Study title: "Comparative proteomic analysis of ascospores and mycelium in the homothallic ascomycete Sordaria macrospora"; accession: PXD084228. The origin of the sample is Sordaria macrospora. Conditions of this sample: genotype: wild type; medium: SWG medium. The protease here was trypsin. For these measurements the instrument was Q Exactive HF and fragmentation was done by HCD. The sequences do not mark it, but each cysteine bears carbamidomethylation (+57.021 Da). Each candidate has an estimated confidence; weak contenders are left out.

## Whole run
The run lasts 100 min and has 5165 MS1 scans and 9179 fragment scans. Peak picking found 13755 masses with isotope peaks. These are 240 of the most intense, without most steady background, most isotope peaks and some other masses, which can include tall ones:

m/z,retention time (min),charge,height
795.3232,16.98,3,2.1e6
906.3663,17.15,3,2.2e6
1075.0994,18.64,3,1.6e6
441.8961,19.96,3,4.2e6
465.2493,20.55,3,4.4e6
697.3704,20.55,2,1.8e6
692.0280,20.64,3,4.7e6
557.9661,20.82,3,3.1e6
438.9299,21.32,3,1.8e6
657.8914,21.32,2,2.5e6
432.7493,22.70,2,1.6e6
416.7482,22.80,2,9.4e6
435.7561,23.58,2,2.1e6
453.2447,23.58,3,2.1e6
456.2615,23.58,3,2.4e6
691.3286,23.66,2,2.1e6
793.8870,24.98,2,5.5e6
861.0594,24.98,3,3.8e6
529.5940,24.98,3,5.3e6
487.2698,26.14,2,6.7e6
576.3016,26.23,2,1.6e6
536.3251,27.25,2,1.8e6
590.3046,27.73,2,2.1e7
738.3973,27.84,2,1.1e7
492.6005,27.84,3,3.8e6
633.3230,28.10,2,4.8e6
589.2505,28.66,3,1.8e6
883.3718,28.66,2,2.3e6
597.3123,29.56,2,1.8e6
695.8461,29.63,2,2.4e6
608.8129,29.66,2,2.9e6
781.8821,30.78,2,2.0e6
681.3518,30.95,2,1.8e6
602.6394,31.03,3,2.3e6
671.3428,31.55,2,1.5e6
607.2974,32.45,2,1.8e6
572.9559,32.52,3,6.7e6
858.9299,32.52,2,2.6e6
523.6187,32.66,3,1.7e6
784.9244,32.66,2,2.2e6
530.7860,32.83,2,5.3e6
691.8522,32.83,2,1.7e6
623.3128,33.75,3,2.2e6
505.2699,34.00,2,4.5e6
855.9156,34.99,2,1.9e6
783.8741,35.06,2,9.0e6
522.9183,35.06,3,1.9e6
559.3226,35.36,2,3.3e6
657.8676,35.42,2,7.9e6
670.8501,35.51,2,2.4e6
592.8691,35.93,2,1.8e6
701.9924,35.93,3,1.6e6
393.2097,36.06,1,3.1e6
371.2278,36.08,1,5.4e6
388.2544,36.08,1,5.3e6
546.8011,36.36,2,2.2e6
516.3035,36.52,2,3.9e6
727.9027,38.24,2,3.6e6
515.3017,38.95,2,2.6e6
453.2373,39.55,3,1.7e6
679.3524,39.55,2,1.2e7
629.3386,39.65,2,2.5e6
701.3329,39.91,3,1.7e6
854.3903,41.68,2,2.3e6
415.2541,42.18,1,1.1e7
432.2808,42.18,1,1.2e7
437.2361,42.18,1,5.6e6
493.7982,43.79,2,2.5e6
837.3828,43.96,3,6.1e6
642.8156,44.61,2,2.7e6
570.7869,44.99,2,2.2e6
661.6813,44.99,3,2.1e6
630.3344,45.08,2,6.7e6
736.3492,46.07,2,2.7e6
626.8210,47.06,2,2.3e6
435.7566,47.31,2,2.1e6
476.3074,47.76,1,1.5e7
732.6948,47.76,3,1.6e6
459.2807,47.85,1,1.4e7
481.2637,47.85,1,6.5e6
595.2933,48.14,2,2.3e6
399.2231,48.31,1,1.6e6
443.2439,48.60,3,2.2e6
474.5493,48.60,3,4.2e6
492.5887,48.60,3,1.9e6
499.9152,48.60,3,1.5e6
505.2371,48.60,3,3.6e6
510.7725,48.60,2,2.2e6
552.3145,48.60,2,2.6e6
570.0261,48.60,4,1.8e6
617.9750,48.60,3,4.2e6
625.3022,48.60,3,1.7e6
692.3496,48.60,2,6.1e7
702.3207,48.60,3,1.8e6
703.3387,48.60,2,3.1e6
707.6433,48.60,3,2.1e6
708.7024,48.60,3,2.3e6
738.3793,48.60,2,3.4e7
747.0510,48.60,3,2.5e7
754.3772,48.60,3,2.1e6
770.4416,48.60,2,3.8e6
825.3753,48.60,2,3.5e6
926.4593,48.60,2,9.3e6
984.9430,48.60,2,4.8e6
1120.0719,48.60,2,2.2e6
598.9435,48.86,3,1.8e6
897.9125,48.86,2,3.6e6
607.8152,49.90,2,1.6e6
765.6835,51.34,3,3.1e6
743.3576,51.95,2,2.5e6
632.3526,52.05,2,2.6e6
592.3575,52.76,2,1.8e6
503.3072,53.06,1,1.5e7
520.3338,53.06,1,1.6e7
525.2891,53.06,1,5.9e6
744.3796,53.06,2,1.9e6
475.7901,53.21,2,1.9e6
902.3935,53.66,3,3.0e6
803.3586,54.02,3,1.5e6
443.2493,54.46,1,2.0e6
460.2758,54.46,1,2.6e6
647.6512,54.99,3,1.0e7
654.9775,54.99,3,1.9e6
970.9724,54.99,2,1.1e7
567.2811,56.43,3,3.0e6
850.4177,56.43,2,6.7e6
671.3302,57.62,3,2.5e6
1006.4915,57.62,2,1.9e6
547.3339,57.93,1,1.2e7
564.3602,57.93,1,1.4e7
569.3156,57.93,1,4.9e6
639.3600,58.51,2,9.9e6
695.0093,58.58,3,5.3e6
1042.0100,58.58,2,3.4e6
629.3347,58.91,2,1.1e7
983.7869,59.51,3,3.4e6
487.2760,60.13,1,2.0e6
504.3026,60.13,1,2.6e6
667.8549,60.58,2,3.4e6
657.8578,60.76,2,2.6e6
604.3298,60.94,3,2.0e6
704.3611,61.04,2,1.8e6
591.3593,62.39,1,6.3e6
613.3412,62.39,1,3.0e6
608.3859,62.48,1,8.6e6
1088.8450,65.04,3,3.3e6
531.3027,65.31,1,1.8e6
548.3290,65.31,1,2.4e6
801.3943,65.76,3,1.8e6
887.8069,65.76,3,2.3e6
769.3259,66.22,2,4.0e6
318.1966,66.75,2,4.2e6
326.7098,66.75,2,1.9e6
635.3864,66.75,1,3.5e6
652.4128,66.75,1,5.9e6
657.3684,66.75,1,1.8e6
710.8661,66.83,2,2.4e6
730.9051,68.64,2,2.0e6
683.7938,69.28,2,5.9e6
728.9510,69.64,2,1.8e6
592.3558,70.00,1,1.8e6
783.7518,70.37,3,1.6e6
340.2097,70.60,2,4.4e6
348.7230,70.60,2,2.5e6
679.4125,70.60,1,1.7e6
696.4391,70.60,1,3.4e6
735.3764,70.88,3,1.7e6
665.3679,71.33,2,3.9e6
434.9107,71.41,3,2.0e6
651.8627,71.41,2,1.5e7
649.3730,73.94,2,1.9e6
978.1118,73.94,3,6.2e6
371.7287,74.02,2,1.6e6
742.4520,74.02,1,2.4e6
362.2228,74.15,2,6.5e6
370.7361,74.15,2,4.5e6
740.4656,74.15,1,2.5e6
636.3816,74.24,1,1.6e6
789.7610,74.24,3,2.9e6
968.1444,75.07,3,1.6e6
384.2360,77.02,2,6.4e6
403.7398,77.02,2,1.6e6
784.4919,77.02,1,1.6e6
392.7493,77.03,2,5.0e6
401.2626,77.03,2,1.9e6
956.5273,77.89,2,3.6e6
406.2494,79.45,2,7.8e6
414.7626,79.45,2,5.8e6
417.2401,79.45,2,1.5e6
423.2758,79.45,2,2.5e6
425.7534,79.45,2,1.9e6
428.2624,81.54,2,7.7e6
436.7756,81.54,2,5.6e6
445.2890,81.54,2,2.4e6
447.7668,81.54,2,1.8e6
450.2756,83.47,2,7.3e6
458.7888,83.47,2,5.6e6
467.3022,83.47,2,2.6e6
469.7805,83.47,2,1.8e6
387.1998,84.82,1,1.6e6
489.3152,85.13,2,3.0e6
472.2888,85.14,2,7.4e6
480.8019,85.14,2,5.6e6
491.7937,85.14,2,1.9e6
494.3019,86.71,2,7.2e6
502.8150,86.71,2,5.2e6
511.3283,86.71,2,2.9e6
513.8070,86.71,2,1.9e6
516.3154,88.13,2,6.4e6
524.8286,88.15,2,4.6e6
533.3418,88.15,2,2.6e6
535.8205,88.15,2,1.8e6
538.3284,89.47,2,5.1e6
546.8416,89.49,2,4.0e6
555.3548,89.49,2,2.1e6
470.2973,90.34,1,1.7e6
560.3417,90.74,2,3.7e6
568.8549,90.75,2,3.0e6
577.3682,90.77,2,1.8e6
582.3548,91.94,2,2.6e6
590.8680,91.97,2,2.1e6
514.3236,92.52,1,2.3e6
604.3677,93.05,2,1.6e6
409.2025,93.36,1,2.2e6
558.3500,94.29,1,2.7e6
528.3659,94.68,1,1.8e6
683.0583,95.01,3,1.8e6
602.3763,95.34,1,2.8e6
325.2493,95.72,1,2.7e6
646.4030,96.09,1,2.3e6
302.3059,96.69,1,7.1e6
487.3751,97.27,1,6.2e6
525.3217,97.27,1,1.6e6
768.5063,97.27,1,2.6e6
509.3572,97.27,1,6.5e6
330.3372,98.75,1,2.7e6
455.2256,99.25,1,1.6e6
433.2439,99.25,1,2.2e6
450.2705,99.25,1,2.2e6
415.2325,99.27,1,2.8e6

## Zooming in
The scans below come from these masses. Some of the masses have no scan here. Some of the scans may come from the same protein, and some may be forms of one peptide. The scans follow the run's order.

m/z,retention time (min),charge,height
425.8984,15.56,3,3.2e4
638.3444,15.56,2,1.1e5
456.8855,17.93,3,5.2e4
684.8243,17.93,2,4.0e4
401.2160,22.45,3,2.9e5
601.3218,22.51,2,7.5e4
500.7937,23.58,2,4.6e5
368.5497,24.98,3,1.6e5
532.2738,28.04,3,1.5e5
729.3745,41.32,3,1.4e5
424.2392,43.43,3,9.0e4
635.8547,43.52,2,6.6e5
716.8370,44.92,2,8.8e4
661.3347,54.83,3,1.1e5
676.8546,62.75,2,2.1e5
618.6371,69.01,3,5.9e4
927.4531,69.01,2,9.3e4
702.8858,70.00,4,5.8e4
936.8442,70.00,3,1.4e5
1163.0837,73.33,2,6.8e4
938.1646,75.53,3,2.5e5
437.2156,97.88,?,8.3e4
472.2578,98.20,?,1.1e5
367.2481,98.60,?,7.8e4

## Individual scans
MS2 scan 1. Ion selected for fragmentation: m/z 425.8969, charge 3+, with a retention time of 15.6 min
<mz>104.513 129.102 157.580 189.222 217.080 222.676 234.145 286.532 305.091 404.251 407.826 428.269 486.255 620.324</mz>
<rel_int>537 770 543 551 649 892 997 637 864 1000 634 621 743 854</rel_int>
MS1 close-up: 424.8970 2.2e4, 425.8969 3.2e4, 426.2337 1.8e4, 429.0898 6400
Sequence: KVEEVASEAVSK - 90%
Fragment assignments: 404.251 y(4) | 234.145 y(2) | 620.324 y(6) | 129.102 y(1)-H2O | 486.255 b(4)

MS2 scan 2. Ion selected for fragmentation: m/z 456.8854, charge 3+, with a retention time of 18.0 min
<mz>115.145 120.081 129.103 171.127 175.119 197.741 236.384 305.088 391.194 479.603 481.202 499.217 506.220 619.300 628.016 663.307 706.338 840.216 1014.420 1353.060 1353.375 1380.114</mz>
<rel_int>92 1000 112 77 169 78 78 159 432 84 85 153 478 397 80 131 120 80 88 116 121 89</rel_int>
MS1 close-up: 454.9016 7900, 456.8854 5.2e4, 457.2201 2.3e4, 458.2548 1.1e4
Sequence: KGESNFSLDSER - 90%
Fragment assignments: 120.081 immonium F | 506.220 y(4) | 391.194 y(3) | 619.300 y(5) | 175.119 y(1) | 499.217 b(5)-NH3 | 663.307 b(6) | 706.338 y(6)

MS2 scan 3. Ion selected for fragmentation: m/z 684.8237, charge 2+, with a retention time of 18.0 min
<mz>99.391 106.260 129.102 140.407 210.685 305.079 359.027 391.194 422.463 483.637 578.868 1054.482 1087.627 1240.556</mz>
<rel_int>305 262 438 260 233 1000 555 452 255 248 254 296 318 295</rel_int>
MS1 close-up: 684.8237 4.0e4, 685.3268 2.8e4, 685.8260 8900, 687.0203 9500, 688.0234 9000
Sequence: KGESNFSLDSER - 90%
Fragment assignments: 391.194 y(3) | 1054.482 y(9) | 1240.556 y(11)

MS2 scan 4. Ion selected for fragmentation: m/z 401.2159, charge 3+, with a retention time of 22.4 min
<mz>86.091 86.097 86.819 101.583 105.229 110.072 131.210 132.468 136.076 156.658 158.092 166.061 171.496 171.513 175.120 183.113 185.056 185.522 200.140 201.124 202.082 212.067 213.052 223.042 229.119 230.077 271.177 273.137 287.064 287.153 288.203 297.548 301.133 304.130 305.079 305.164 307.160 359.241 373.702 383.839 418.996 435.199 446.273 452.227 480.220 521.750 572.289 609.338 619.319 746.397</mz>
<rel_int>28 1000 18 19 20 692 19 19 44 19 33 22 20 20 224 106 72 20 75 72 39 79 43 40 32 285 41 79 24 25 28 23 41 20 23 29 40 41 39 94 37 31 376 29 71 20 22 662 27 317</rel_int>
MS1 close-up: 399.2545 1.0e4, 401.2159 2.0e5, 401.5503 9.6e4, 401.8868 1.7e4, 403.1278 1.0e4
Sequence: LDNLHYSALR - 99%
Fragment assignments: 86.097 immonium L/I | 110.072 immonium H | 609.338 y(5) | 446.273 y(4) | 746.397 y(6) | 230.077 DN internal | 175.120 y(1) | 273.137 HY-CO internal | 201.124 a(2) | 480.220 DNLH internal | 136.076 immonium Y | 301.133 HY internal | 271.177 y(2)-NH3 | 359.241 y(3) | 202.082 DN-CO internal | 373.702 y(6)++ | 158.092 y(1)-NH3 | 229.119 b(2) | 288.203 y(2)

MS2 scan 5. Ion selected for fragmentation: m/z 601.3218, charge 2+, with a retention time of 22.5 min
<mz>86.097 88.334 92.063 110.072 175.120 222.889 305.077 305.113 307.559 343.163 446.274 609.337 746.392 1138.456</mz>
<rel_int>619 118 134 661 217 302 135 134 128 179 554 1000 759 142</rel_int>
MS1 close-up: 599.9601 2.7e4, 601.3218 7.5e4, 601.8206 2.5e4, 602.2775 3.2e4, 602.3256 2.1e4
The same neutral mass as scan 4, at another charge and at about the same time. The peaks in common include scan 4's y(1), y(4), y(5) and y(6).
Sequence: LDNLHYSALR - 99%
Fragment assignments: 609.337 y(5) | 746.392 y(6) | 110.072 immonium H | 86.097 immonium L/I | 446.274 y(4) | 175.120 y(1) | 343.163 b(3)

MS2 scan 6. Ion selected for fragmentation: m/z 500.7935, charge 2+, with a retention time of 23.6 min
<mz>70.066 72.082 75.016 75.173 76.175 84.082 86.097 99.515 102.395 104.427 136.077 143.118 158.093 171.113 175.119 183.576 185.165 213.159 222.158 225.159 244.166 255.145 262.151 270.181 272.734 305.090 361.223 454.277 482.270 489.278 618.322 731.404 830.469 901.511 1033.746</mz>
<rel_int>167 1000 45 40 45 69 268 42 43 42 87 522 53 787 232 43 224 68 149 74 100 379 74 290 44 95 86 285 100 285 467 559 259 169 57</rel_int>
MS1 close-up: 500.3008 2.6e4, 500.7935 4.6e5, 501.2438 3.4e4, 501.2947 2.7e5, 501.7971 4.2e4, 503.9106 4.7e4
Sequence: VAVLEQVSR - 99%
Fragment assignments: 72.082 immonium V | 171.113 b(2) | 731.404 y(6) | 143.118 a(2) | 618.322 y(5) | 270.181 b(3) | 489.278 y(4) | 86.097 immonium L/I | 830.469 y(7) | 175.119 y(1) | 185.165 VL-CO internal | 901.511 y(8) | 361.223 y(3) | 262.151 y(2) | 213.159 VL internal | 158.093 y(1)-NH3

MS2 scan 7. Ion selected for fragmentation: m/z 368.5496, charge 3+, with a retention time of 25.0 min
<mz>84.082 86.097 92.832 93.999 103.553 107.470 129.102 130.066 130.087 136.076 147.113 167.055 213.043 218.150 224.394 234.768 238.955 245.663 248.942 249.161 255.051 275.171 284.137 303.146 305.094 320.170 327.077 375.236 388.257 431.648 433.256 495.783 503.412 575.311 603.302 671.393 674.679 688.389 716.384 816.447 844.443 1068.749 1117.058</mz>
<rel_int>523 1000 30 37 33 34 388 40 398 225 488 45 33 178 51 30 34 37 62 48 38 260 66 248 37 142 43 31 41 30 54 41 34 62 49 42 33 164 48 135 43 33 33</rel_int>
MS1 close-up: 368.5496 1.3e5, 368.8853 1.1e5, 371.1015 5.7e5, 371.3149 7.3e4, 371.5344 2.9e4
Sequence: LYRPWLGAK - 99%
Fragment assignments: 86.097 immonium L/I | 84.082 immonium K-NH3 | 147.113 y(1) | 130.087 y(1)-NH3 | 129.102 y(1)-H2O | 275.171 y(3) | 136.076 immonium Y | 218.150 y(2) | 320.170 YR internal | 433.256 b(3) | 603.302 YRPW internal | 716.384 b(5) | 249.161 a(2) | 671.393 y(6) | 495.783 y(8)++ | 388.257 y(4)

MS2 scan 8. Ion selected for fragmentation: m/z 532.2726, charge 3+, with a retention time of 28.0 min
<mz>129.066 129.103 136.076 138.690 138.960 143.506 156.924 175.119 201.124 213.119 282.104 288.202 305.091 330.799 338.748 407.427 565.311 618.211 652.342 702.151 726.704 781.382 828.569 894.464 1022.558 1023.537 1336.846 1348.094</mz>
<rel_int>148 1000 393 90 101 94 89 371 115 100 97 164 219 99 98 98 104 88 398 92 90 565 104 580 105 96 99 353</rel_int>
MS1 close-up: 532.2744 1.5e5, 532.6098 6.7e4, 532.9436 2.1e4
Sequence: TNEDIKIESNYLR - 99%
Fragment assignments: 894.464 y(7) | 781.382 y(6) | 652.342 y(5) | 136.076 immonium Y | 175.119 y(1) | 288.202 y(2) | 1022.558 y(8) | 565.311 y(4)

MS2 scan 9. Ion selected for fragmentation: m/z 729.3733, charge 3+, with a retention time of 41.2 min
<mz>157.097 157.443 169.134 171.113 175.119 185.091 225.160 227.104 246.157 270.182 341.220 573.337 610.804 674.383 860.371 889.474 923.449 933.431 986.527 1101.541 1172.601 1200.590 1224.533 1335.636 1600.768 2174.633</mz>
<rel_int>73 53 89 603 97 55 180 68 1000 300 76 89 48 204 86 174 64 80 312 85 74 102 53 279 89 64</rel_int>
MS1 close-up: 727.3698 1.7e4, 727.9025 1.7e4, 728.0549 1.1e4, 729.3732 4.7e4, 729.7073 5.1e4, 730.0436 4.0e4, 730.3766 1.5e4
Sequence: VAVAPEQSEPVAPSQTVLDAR and a sodium ion in place of a proton (+21.982 Da), position not fixed by the fragments - 90%
Fragment assignments: 246.157 y(2) | 171.113 b(2) | 986.527 y(9) | 270.182 b(3) | 674.383 y(6) | 889.474 y(8) | 1200.590 b(12) | 175.119 y(1) | 573.337 y(5) | 933.431 b(9) | 341.220 b(4) | 1172.601 a(12) | 157.097 PS-CO internal | 227.104 EP internal | 923.449 y(17)++ | 185.091 PS internal

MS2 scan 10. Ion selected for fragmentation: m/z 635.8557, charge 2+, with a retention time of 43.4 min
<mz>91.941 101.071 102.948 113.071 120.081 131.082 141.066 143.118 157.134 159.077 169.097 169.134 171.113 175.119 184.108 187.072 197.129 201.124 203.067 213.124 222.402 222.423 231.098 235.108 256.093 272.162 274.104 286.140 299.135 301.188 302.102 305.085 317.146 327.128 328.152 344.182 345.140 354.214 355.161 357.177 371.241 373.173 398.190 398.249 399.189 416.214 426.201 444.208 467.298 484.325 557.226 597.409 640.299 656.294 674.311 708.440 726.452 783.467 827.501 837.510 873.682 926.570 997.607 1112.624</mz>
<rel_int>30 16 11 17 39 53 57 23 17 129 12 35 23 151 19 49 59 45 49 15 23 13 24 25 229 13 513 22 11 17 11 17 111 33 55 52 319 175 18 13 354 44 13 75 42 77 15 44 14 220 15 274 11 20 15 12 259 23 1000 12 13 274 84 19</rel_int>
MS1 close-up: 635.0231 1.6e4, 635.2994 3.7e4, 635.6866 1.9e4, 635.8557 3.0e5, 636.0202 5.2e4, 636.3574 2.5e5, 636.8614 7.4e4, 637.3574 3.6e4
Sequence: ASDAVTEIIPVR - 99%
Fragment assignments: 827.501 y(7) | 274.104 b(3) | 371.241 y(3) | 345.140 b(4) | 597.409 y(5) | 926.570 y(8) | 726.452 y(6) | 256.093 b(3)-H2O | 484.325 y(4) | 354.214 y(3)-NH3 | 175.119 y(1) | 159.077 b(2) | 317.146 a(4) | 997.607 y(9) | 416.214 a(5) | 197.129 PV internal | 141.066 b(2)-H2O | 131.082 a(2) | 344.182 TEI internal | 187.072 DA internal | 203.067 SD internal | 201.124 VT internal | 444.208 b(5) | 373.173 SDAV internal | 169.134 PV-CO internal | 327.128 b(4)-H2O | 231.098 TE internal | 143.118 AV-CO internal | 171.113 AV internal | 286.140 DAV internal | 656.294 b(7)-H2O | 1112.624 y(10) | 426.201 b(5)-H2O | 467.298 y(4)-NH3 | 272.162 AVT internal | 708.440 y(6)-H2O

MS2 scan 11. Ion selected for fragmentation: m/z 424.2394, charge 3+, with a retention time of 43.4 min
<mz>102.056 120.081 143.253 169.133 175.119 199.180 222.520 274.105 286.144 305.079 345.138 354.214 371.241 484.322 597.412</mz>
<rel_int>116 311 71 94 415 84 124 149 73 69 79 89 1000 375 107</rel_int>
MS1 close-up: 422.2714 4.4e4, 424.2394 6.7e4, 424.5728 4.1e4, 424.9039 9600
The same neutral mass as scan 10, at another charge and at about the same time. The peaks in common include that scan's b(3), b(4), y(1), y(3), y(4) and y(5).
Sequence: ASDAVTEIIPVR - 99%
Fragment assignments: 371.241 y(3) | 175.119 y(1) | 484.322 y(4) | 274.105 b(3) | 102.056 immonium E | 597.412 y(5) | 354.214 y(3)-NH3 | 345.138 b(4)

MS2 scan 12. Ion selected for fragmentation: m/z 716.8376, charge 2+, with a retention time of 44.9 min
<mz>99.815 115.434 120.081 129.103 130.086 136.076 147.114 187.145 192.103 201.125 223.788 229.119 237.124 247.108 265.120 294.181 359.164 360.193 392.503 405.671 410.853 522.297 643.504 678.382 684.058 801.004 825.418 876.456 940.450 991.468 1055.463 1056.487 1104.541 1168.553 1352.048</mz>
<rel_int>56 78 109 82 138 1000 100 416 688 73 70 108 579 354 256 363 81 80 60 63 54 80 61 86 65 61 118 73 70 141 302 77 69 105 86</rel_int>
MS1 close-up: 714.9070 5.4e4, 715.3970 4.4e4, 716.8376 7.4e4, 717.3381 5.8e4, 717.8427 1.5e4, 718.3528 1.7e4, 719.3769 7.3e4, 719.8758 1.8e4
Sequence: YTIDDM(ox)GVEVFK - 99%
Fragment assignments: 136.076 immonium Y | 237.124 a(2) | 294.181 y(2) | 247.108 b(2)-H2O | 1055.463 y(9) | 265.120 b(2) | 991.468 y(9)-CH4SO | 130.086 y(1)-NH3 | 825.418 y(7) | 120.081 immonium F | 229.119 ID internal | 1168.553 y(10) | 147.114 y(1) | 678.382 y(6) | 129.103 y(1)-H2O | 360.193 b(3)-H2O | 522.297 y(4) | 201.125 ID-CO internal | 940.450 y(8)

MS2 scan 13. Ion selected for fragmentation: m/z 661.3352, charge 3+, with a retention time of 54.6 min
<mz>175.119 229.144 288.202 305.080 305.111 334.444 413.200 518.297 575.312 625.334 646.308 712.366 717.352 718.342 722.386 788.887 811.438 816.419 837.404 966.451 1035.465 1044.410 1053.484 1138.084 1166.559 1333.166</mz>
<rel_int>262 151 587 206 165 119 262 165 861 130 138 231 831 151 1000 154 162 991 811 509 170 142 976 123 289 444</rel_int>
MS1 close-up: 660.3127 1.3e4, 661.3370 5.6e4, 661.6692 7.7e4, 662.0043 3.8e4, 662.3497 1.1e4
Sequence: KEPSFGAVLSEDFGTEIR - 99%
Fragment assignments: 722.386 y(6) | 816.419 b(8) | 1053.484 y(9) | 575.312 y(5) | 717.352 b(7) | 837.404 y(7) | 288.202 y(2) | 966.451 y(8) | 1166.559 y(10) | 175.119 y(1) | 1035.465 y(9)-H2O | 518.297 y(4) | 646.308 b(6)

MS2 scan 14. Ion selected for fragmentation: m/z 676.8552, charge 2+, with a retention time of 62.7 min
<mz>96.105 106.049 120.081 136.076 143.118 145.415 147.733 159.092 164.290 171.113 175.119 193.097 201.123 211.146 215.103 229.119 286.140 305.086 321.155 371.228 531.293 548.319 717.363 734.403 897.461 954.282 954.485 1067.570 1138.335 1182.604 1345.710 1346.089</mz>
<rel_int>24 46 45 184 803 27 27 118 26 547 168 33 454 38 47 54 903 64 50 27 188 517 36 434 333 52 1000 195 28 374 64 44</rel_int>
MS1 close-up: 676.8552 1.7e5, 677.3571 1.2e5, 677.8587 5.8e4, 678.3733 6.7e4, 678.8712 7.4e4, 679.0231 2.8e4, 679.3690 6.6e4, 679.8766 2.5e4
Sequence: AVDIGYWPLYR - 99%
Fragment assignments: 954.485 y(7) | 286.140 b(3) | 143.118 a(2) | 171.113 b(2) | 548.319 y(4) | 201.123 DI-CO internal | 734.403 y(5) | 1182.604 y(9) | 897.461 y(6) | 1067.570 y(8) | 531.293 y(4)-NH3 | 136.076 immonium Y | 175.119 y(1) | 159.092 immonium W | 229.119 DI internal | 321.155 y(2)-NH3 | 215.103 VD internal | 211.146 PL internal

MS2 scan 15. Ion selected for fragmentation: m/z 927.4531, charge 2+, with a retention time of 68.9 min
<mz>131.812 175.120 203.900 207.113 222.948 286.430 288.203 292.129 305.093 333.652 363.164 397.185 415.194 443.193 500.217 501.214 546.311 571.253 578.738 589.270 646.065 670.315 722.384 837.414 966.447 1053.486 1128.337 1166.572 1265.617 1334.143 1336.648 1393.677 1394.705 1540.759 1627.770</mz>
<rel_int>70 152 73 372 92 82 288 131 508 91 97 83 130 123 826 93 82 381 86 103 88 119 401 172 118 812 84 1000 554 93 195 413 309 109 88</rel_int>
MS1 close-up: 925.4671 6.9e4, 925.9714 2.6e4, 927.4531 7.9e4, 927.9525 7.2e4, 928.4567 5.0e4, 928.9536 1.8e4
Compared with scan 13, this peptide measures about 128.09 Da lighter. Shared peaks include scan 13's y(1), y(2), y(6), y(7), y(8), y(9) and y(10). Moved by the same mass: scan 13's b(7) to 589.270 (b(6) here).
Sequence: EPSFGAVLSEDFGTEIR - 99%
Fragment assignments: 1166.572 y(10) | 500.217 b(5)-H2O | 1053.486 y(9) | 1265.617 y(11) | 1393.677 y(13) | 722.384 y(6) | 571.253 b(6)-H2O | 288.203 y(2) | 1336.648 y(12) | 837.414 y(7) | 175.120 y(1) | 292.129 SFG internal | 443.193 b(4)-H2O | 670.315 b(7)-H2O | 966.447 y(8) | 1540.759 y(14) | 589.270 b(6) | 363.164 SFGA internal | 1627.770 y(15)

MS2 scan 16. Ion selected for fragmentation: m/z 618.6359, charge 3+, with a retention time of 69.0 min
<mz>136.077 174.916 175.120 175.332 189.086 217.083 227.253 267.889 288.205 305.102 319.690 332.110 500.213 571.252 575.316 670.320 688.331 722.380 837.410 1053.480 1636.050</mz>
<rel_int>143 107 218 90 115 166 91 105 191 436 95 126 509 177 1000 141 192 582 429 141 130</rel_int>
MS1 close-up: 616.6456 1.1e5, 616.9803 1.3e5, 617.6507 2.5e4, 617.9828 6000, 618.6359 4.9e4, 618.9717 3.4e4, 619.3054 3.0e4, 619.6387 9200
The same neutral mass as scan 15, at another charge and at about the same time. Recurring here: that scan's y(1), y(2), y(6), y(7) and y(9).
Sequence: EPSFGAVLSEDFGTEIR - 90%
Fragment assignments: 575.316 y(5) | 722.380 y(6) | 500.213 b(5)-H2O | 837.410 y(7) | 175.120 y(1) | 688.331 b(7) | 288.205 y(2) | 571.252 b(6)-H2O | 217.083 SE internal | 1053.480 y(9) | 670.320 b(7)-H2O | 332.110 SED internal | 189.086 SE-CO internal

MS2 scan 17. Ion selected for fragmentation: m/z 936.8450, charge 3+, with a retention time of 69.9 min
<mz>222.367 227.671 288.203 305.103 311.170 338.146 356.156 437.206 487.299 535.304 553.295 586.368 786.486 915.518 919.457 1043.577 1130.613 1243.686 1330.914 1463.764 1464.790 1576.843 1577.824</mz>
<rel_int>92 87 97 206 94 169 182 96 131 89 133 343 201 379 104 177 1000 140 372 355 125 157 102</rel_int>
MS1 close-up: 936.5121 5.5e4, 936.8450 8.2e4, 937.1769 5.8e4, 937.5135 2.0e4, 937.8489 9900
Sequence: SGPGGVEIIVGHQLGYISQETVVQALR with an M+1 precursor - 90%
Fragment assignments: 1130.613 y(10) | 915.518 y(8) | 1463.764 y(13) | 586.368 y(5) | 786.486 y(7) | 356.156 b(5) | 1043.577 y(9) | 338.146 b(5)-H2O | 1576.843 y(14) | 1243.686 y(11) | 553.295 PGGVEI internal | 487.299 y(4) | 288.203 y(2) | 437.206 b(6)-H2O | 311.170 PGGV internal

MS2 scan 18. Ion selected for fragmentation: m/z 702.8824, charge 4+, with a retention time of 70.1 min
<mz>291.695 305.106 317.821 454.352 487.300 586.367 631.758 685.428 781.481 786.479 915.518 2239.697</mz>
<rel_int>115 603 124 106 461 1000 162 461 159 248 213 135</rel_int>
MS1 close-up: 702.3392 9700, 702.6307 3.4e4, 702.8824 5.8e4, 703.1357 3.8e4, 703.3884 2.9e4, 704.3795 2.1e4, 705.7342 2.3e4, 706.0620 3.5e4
Sequence: SGPGGVEIIVGHQLGYISQETVVQALR with an M+1 precursor - 55%
Fragment assignments: 586.367 y(5) | 487.300 y(4) | 685.428 y(6) | 786.479 y(7) | 915.518 y(8)

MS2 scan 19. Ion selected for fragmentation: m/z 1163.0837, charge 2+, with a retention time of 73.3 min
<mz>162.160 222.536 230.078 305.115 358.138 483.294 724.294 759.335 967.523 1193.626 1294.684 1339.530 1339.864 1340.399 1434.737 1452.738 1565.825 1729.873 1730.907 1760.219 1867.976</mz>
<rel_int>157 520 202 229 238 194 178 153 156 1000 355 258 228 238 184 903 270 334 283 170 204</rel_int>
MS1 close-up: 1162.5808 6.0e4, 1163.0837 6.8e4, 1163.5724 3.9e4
Sequence: DNAGVSNTISATPEYGFGALLAR with an M+1 precursor - 90%
Fragment assignments: 1193.626 y(11) | 1452.738 y(14) | 1294.684 y(12) | 1565.825 y(15) | 358.138 b(4) | 1867.976 y(18) | 230.078 b(2) | 1434.737 y(14)-H2O | 967.523 y(9) | 759.335 b(8)

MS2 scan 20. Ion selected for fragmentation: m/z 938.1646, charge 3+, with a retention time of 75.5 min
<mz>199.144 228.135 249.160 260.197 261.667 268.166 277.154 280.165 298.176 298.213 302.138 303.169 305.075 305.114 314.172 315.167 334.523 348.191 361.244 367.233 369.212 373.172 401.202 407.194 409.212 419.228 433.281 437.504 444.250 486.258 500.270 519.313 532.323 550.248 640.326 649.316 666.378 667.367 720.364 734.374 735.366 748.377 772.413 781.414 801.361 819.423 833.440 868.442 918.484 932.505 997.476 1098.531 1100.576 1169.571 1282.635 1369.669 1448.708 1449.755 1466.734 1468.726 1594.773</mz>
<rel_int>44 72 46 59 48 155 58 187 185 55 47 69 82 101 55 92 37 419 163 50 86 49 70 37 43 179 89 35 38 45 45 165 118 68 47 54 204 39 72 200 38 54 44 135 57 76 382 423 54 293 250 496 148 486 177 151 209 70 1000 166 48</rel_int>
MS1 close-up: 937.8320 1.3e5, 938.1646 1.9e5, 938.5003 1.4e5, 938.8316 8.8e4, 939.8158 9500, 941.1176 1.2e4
Sequence: IAYLASDVVVSVQPSLATESDFSATLK with an M+1 precursor - 98%
Fragment assignments: 1466.734 y(14) | 1098.531 y(10) | 1169.571 y(11) | 868.442 y(8) | 348.191 b(3) | 833.440 b(8) | 932.505 b(9) | 997.476 y(9) | 1448.708 y(14)-H2O | 666.378 y(6) | 734.374 b(7) | 280.165 PSL-H2O internal | 298.176 PSL internal | 419.228 AYLA internal | 1282.635 y(12) | 519.313 y(5) | 361.244 y(3) | 1369.669 y(13) | 781.414 y(7) | 532.323 b(5) | 315.167 SVQ internal | 369.212 PSLA internal | 228.135 VQ internal | 401.202 SDVV internal | 260.197 y(2) | 277.154 YL internal | 314.172 DVV internal | 298.213 VVV internal | 373.172 ASDV internal | 1594.773 y(15) | 249.160 YL-CO internal | 199.144 VV internal | 407.194 FSAT internal

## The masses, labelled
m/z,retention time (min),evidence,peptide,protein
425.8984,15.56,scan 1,KVEEVASEAVSK,Sulfite reductase [NADPH] subunit beta (A0A8S8ZTY8)
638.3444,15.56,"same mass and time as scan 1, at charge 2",KVEEVASEAVSK,Sulfite reductase [NADPH] subunit beta (A0A8S8ZTY8)
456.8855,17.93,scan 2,KGESNFSLDSER,Sulfite reductase [NADPH] subunit beta (A0A8S8ZTY8)
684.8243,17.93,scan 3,KGESNFSLDSER,Sulfite reductase [NADPH] subunit beta (A0A8S8ZTY8)
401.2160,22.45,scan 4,LDNLHYSALR,Sulfite reductase [NADPH] subunit beta (A0A8S8ZTY8)
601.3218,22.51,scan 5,LDNLHYSALR,Sulfite reductase [NADPH] subunit beta (A0A8S8ZTY8)
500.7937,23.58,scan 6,VAVLEQVSR,Sulfite reductase [NADPH] subunit beta (A0A8S8ZTY8)
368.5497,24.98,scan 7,LYRPWLGAK,Sulfite reductase [NADPH] subunit beta (A0A8S8ZTY8)
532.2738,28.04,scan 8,TNEDIKIESNYLR,Sulfite reductase [NADPH] subunit beta (A0A8S8ZTY8)
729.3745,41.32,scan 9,"VAVAPEQSEPVAPSQTVLDAR plus a sodium ion in place of a proton (+21.982 Da), site not determined",Sulfite reductase [NADPH] subunit beta (A0A8S8ZTY8)
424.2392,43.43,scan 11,ASDAVTEIIPVR,Sulfite reductase [NADPH] subunit beta (A0A8S8ZTY8)
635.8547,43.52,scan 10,ASDAVTEIIPVR,Sulfite reductase [NADPH] subunit beta (A0A8S8ZTY8)
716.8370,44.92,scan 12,YTIDDM(ox)GVEVFK,Sulfite reductase [NADPH] subunit beta (A0A8S8ZTY8)
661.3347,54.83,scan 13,KEPSFGAVLSEDFGTEIR,Sulfite reductase [NADPH] subunit beta (A0A8S8ZTY8)
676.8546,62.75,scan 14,AVDIGYWPLYR,Sulfite reductase [NADPH] subunit beta (A0A8S8ZTY8)
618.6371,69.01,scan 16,EPSFGAVLSEDFGTEIR,Sulfite reductase [NADPH] subunit beta (A0A8S8ZTY8)
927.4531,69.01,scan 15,EPSFGAVLSEDFGTEIR,Sulfite reductase [NADPH] subunit beta (A0A8S8ZTY8)
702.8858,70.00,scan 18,SGPGGVEIIVGHQLGYISQETVVQALR with an M+1 precursor (uncertain),"Sulfite reductase [NADPH] subunit beta (A0A8S8ZTY8), if the peptide is right"
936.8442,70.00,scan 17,SGPGGVEIIVGHQLGYISQETVVQALR with an M+1 precursor,Sulfite reductase [NADPH] subunit beta (A0A8S8ZTY8)
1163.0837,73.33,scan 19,DNAGVSNTISATPEYGFGALLAR with an M+1 precursor,Sulfite reductase [NADPH] subunit beta (A0A8S8ZTY8)
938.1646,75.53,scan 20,IAYLASDVVVSVQPSLATESDFSATLK with an M+1 precursor,Sulfite reductase [NADPH] subunit beta (A0A8S8ZTY8)
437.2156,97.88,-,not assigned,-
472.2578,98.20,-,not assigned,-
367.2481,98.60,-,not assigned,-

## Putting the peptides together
- Scans 1, 2, 3, 4, 5, 6, 7, 8, 9, 10, 11, 12, 13, 14, 15, 16, 17, 19 and 20: 15 peptides of Sulfite reductase [NADPH] subunit beta (SMACR_07163, A0A8S8ZTY8). These scans cover residues 17-43, 57-68, 217-237, 364-372, 384-392, 410-436, 497-519, 560-571, 710-720, 728-739, 760-777, 968-980, 1268-1279 and 1379-1388 of its 1539 residues. Scan 18 may belong here too.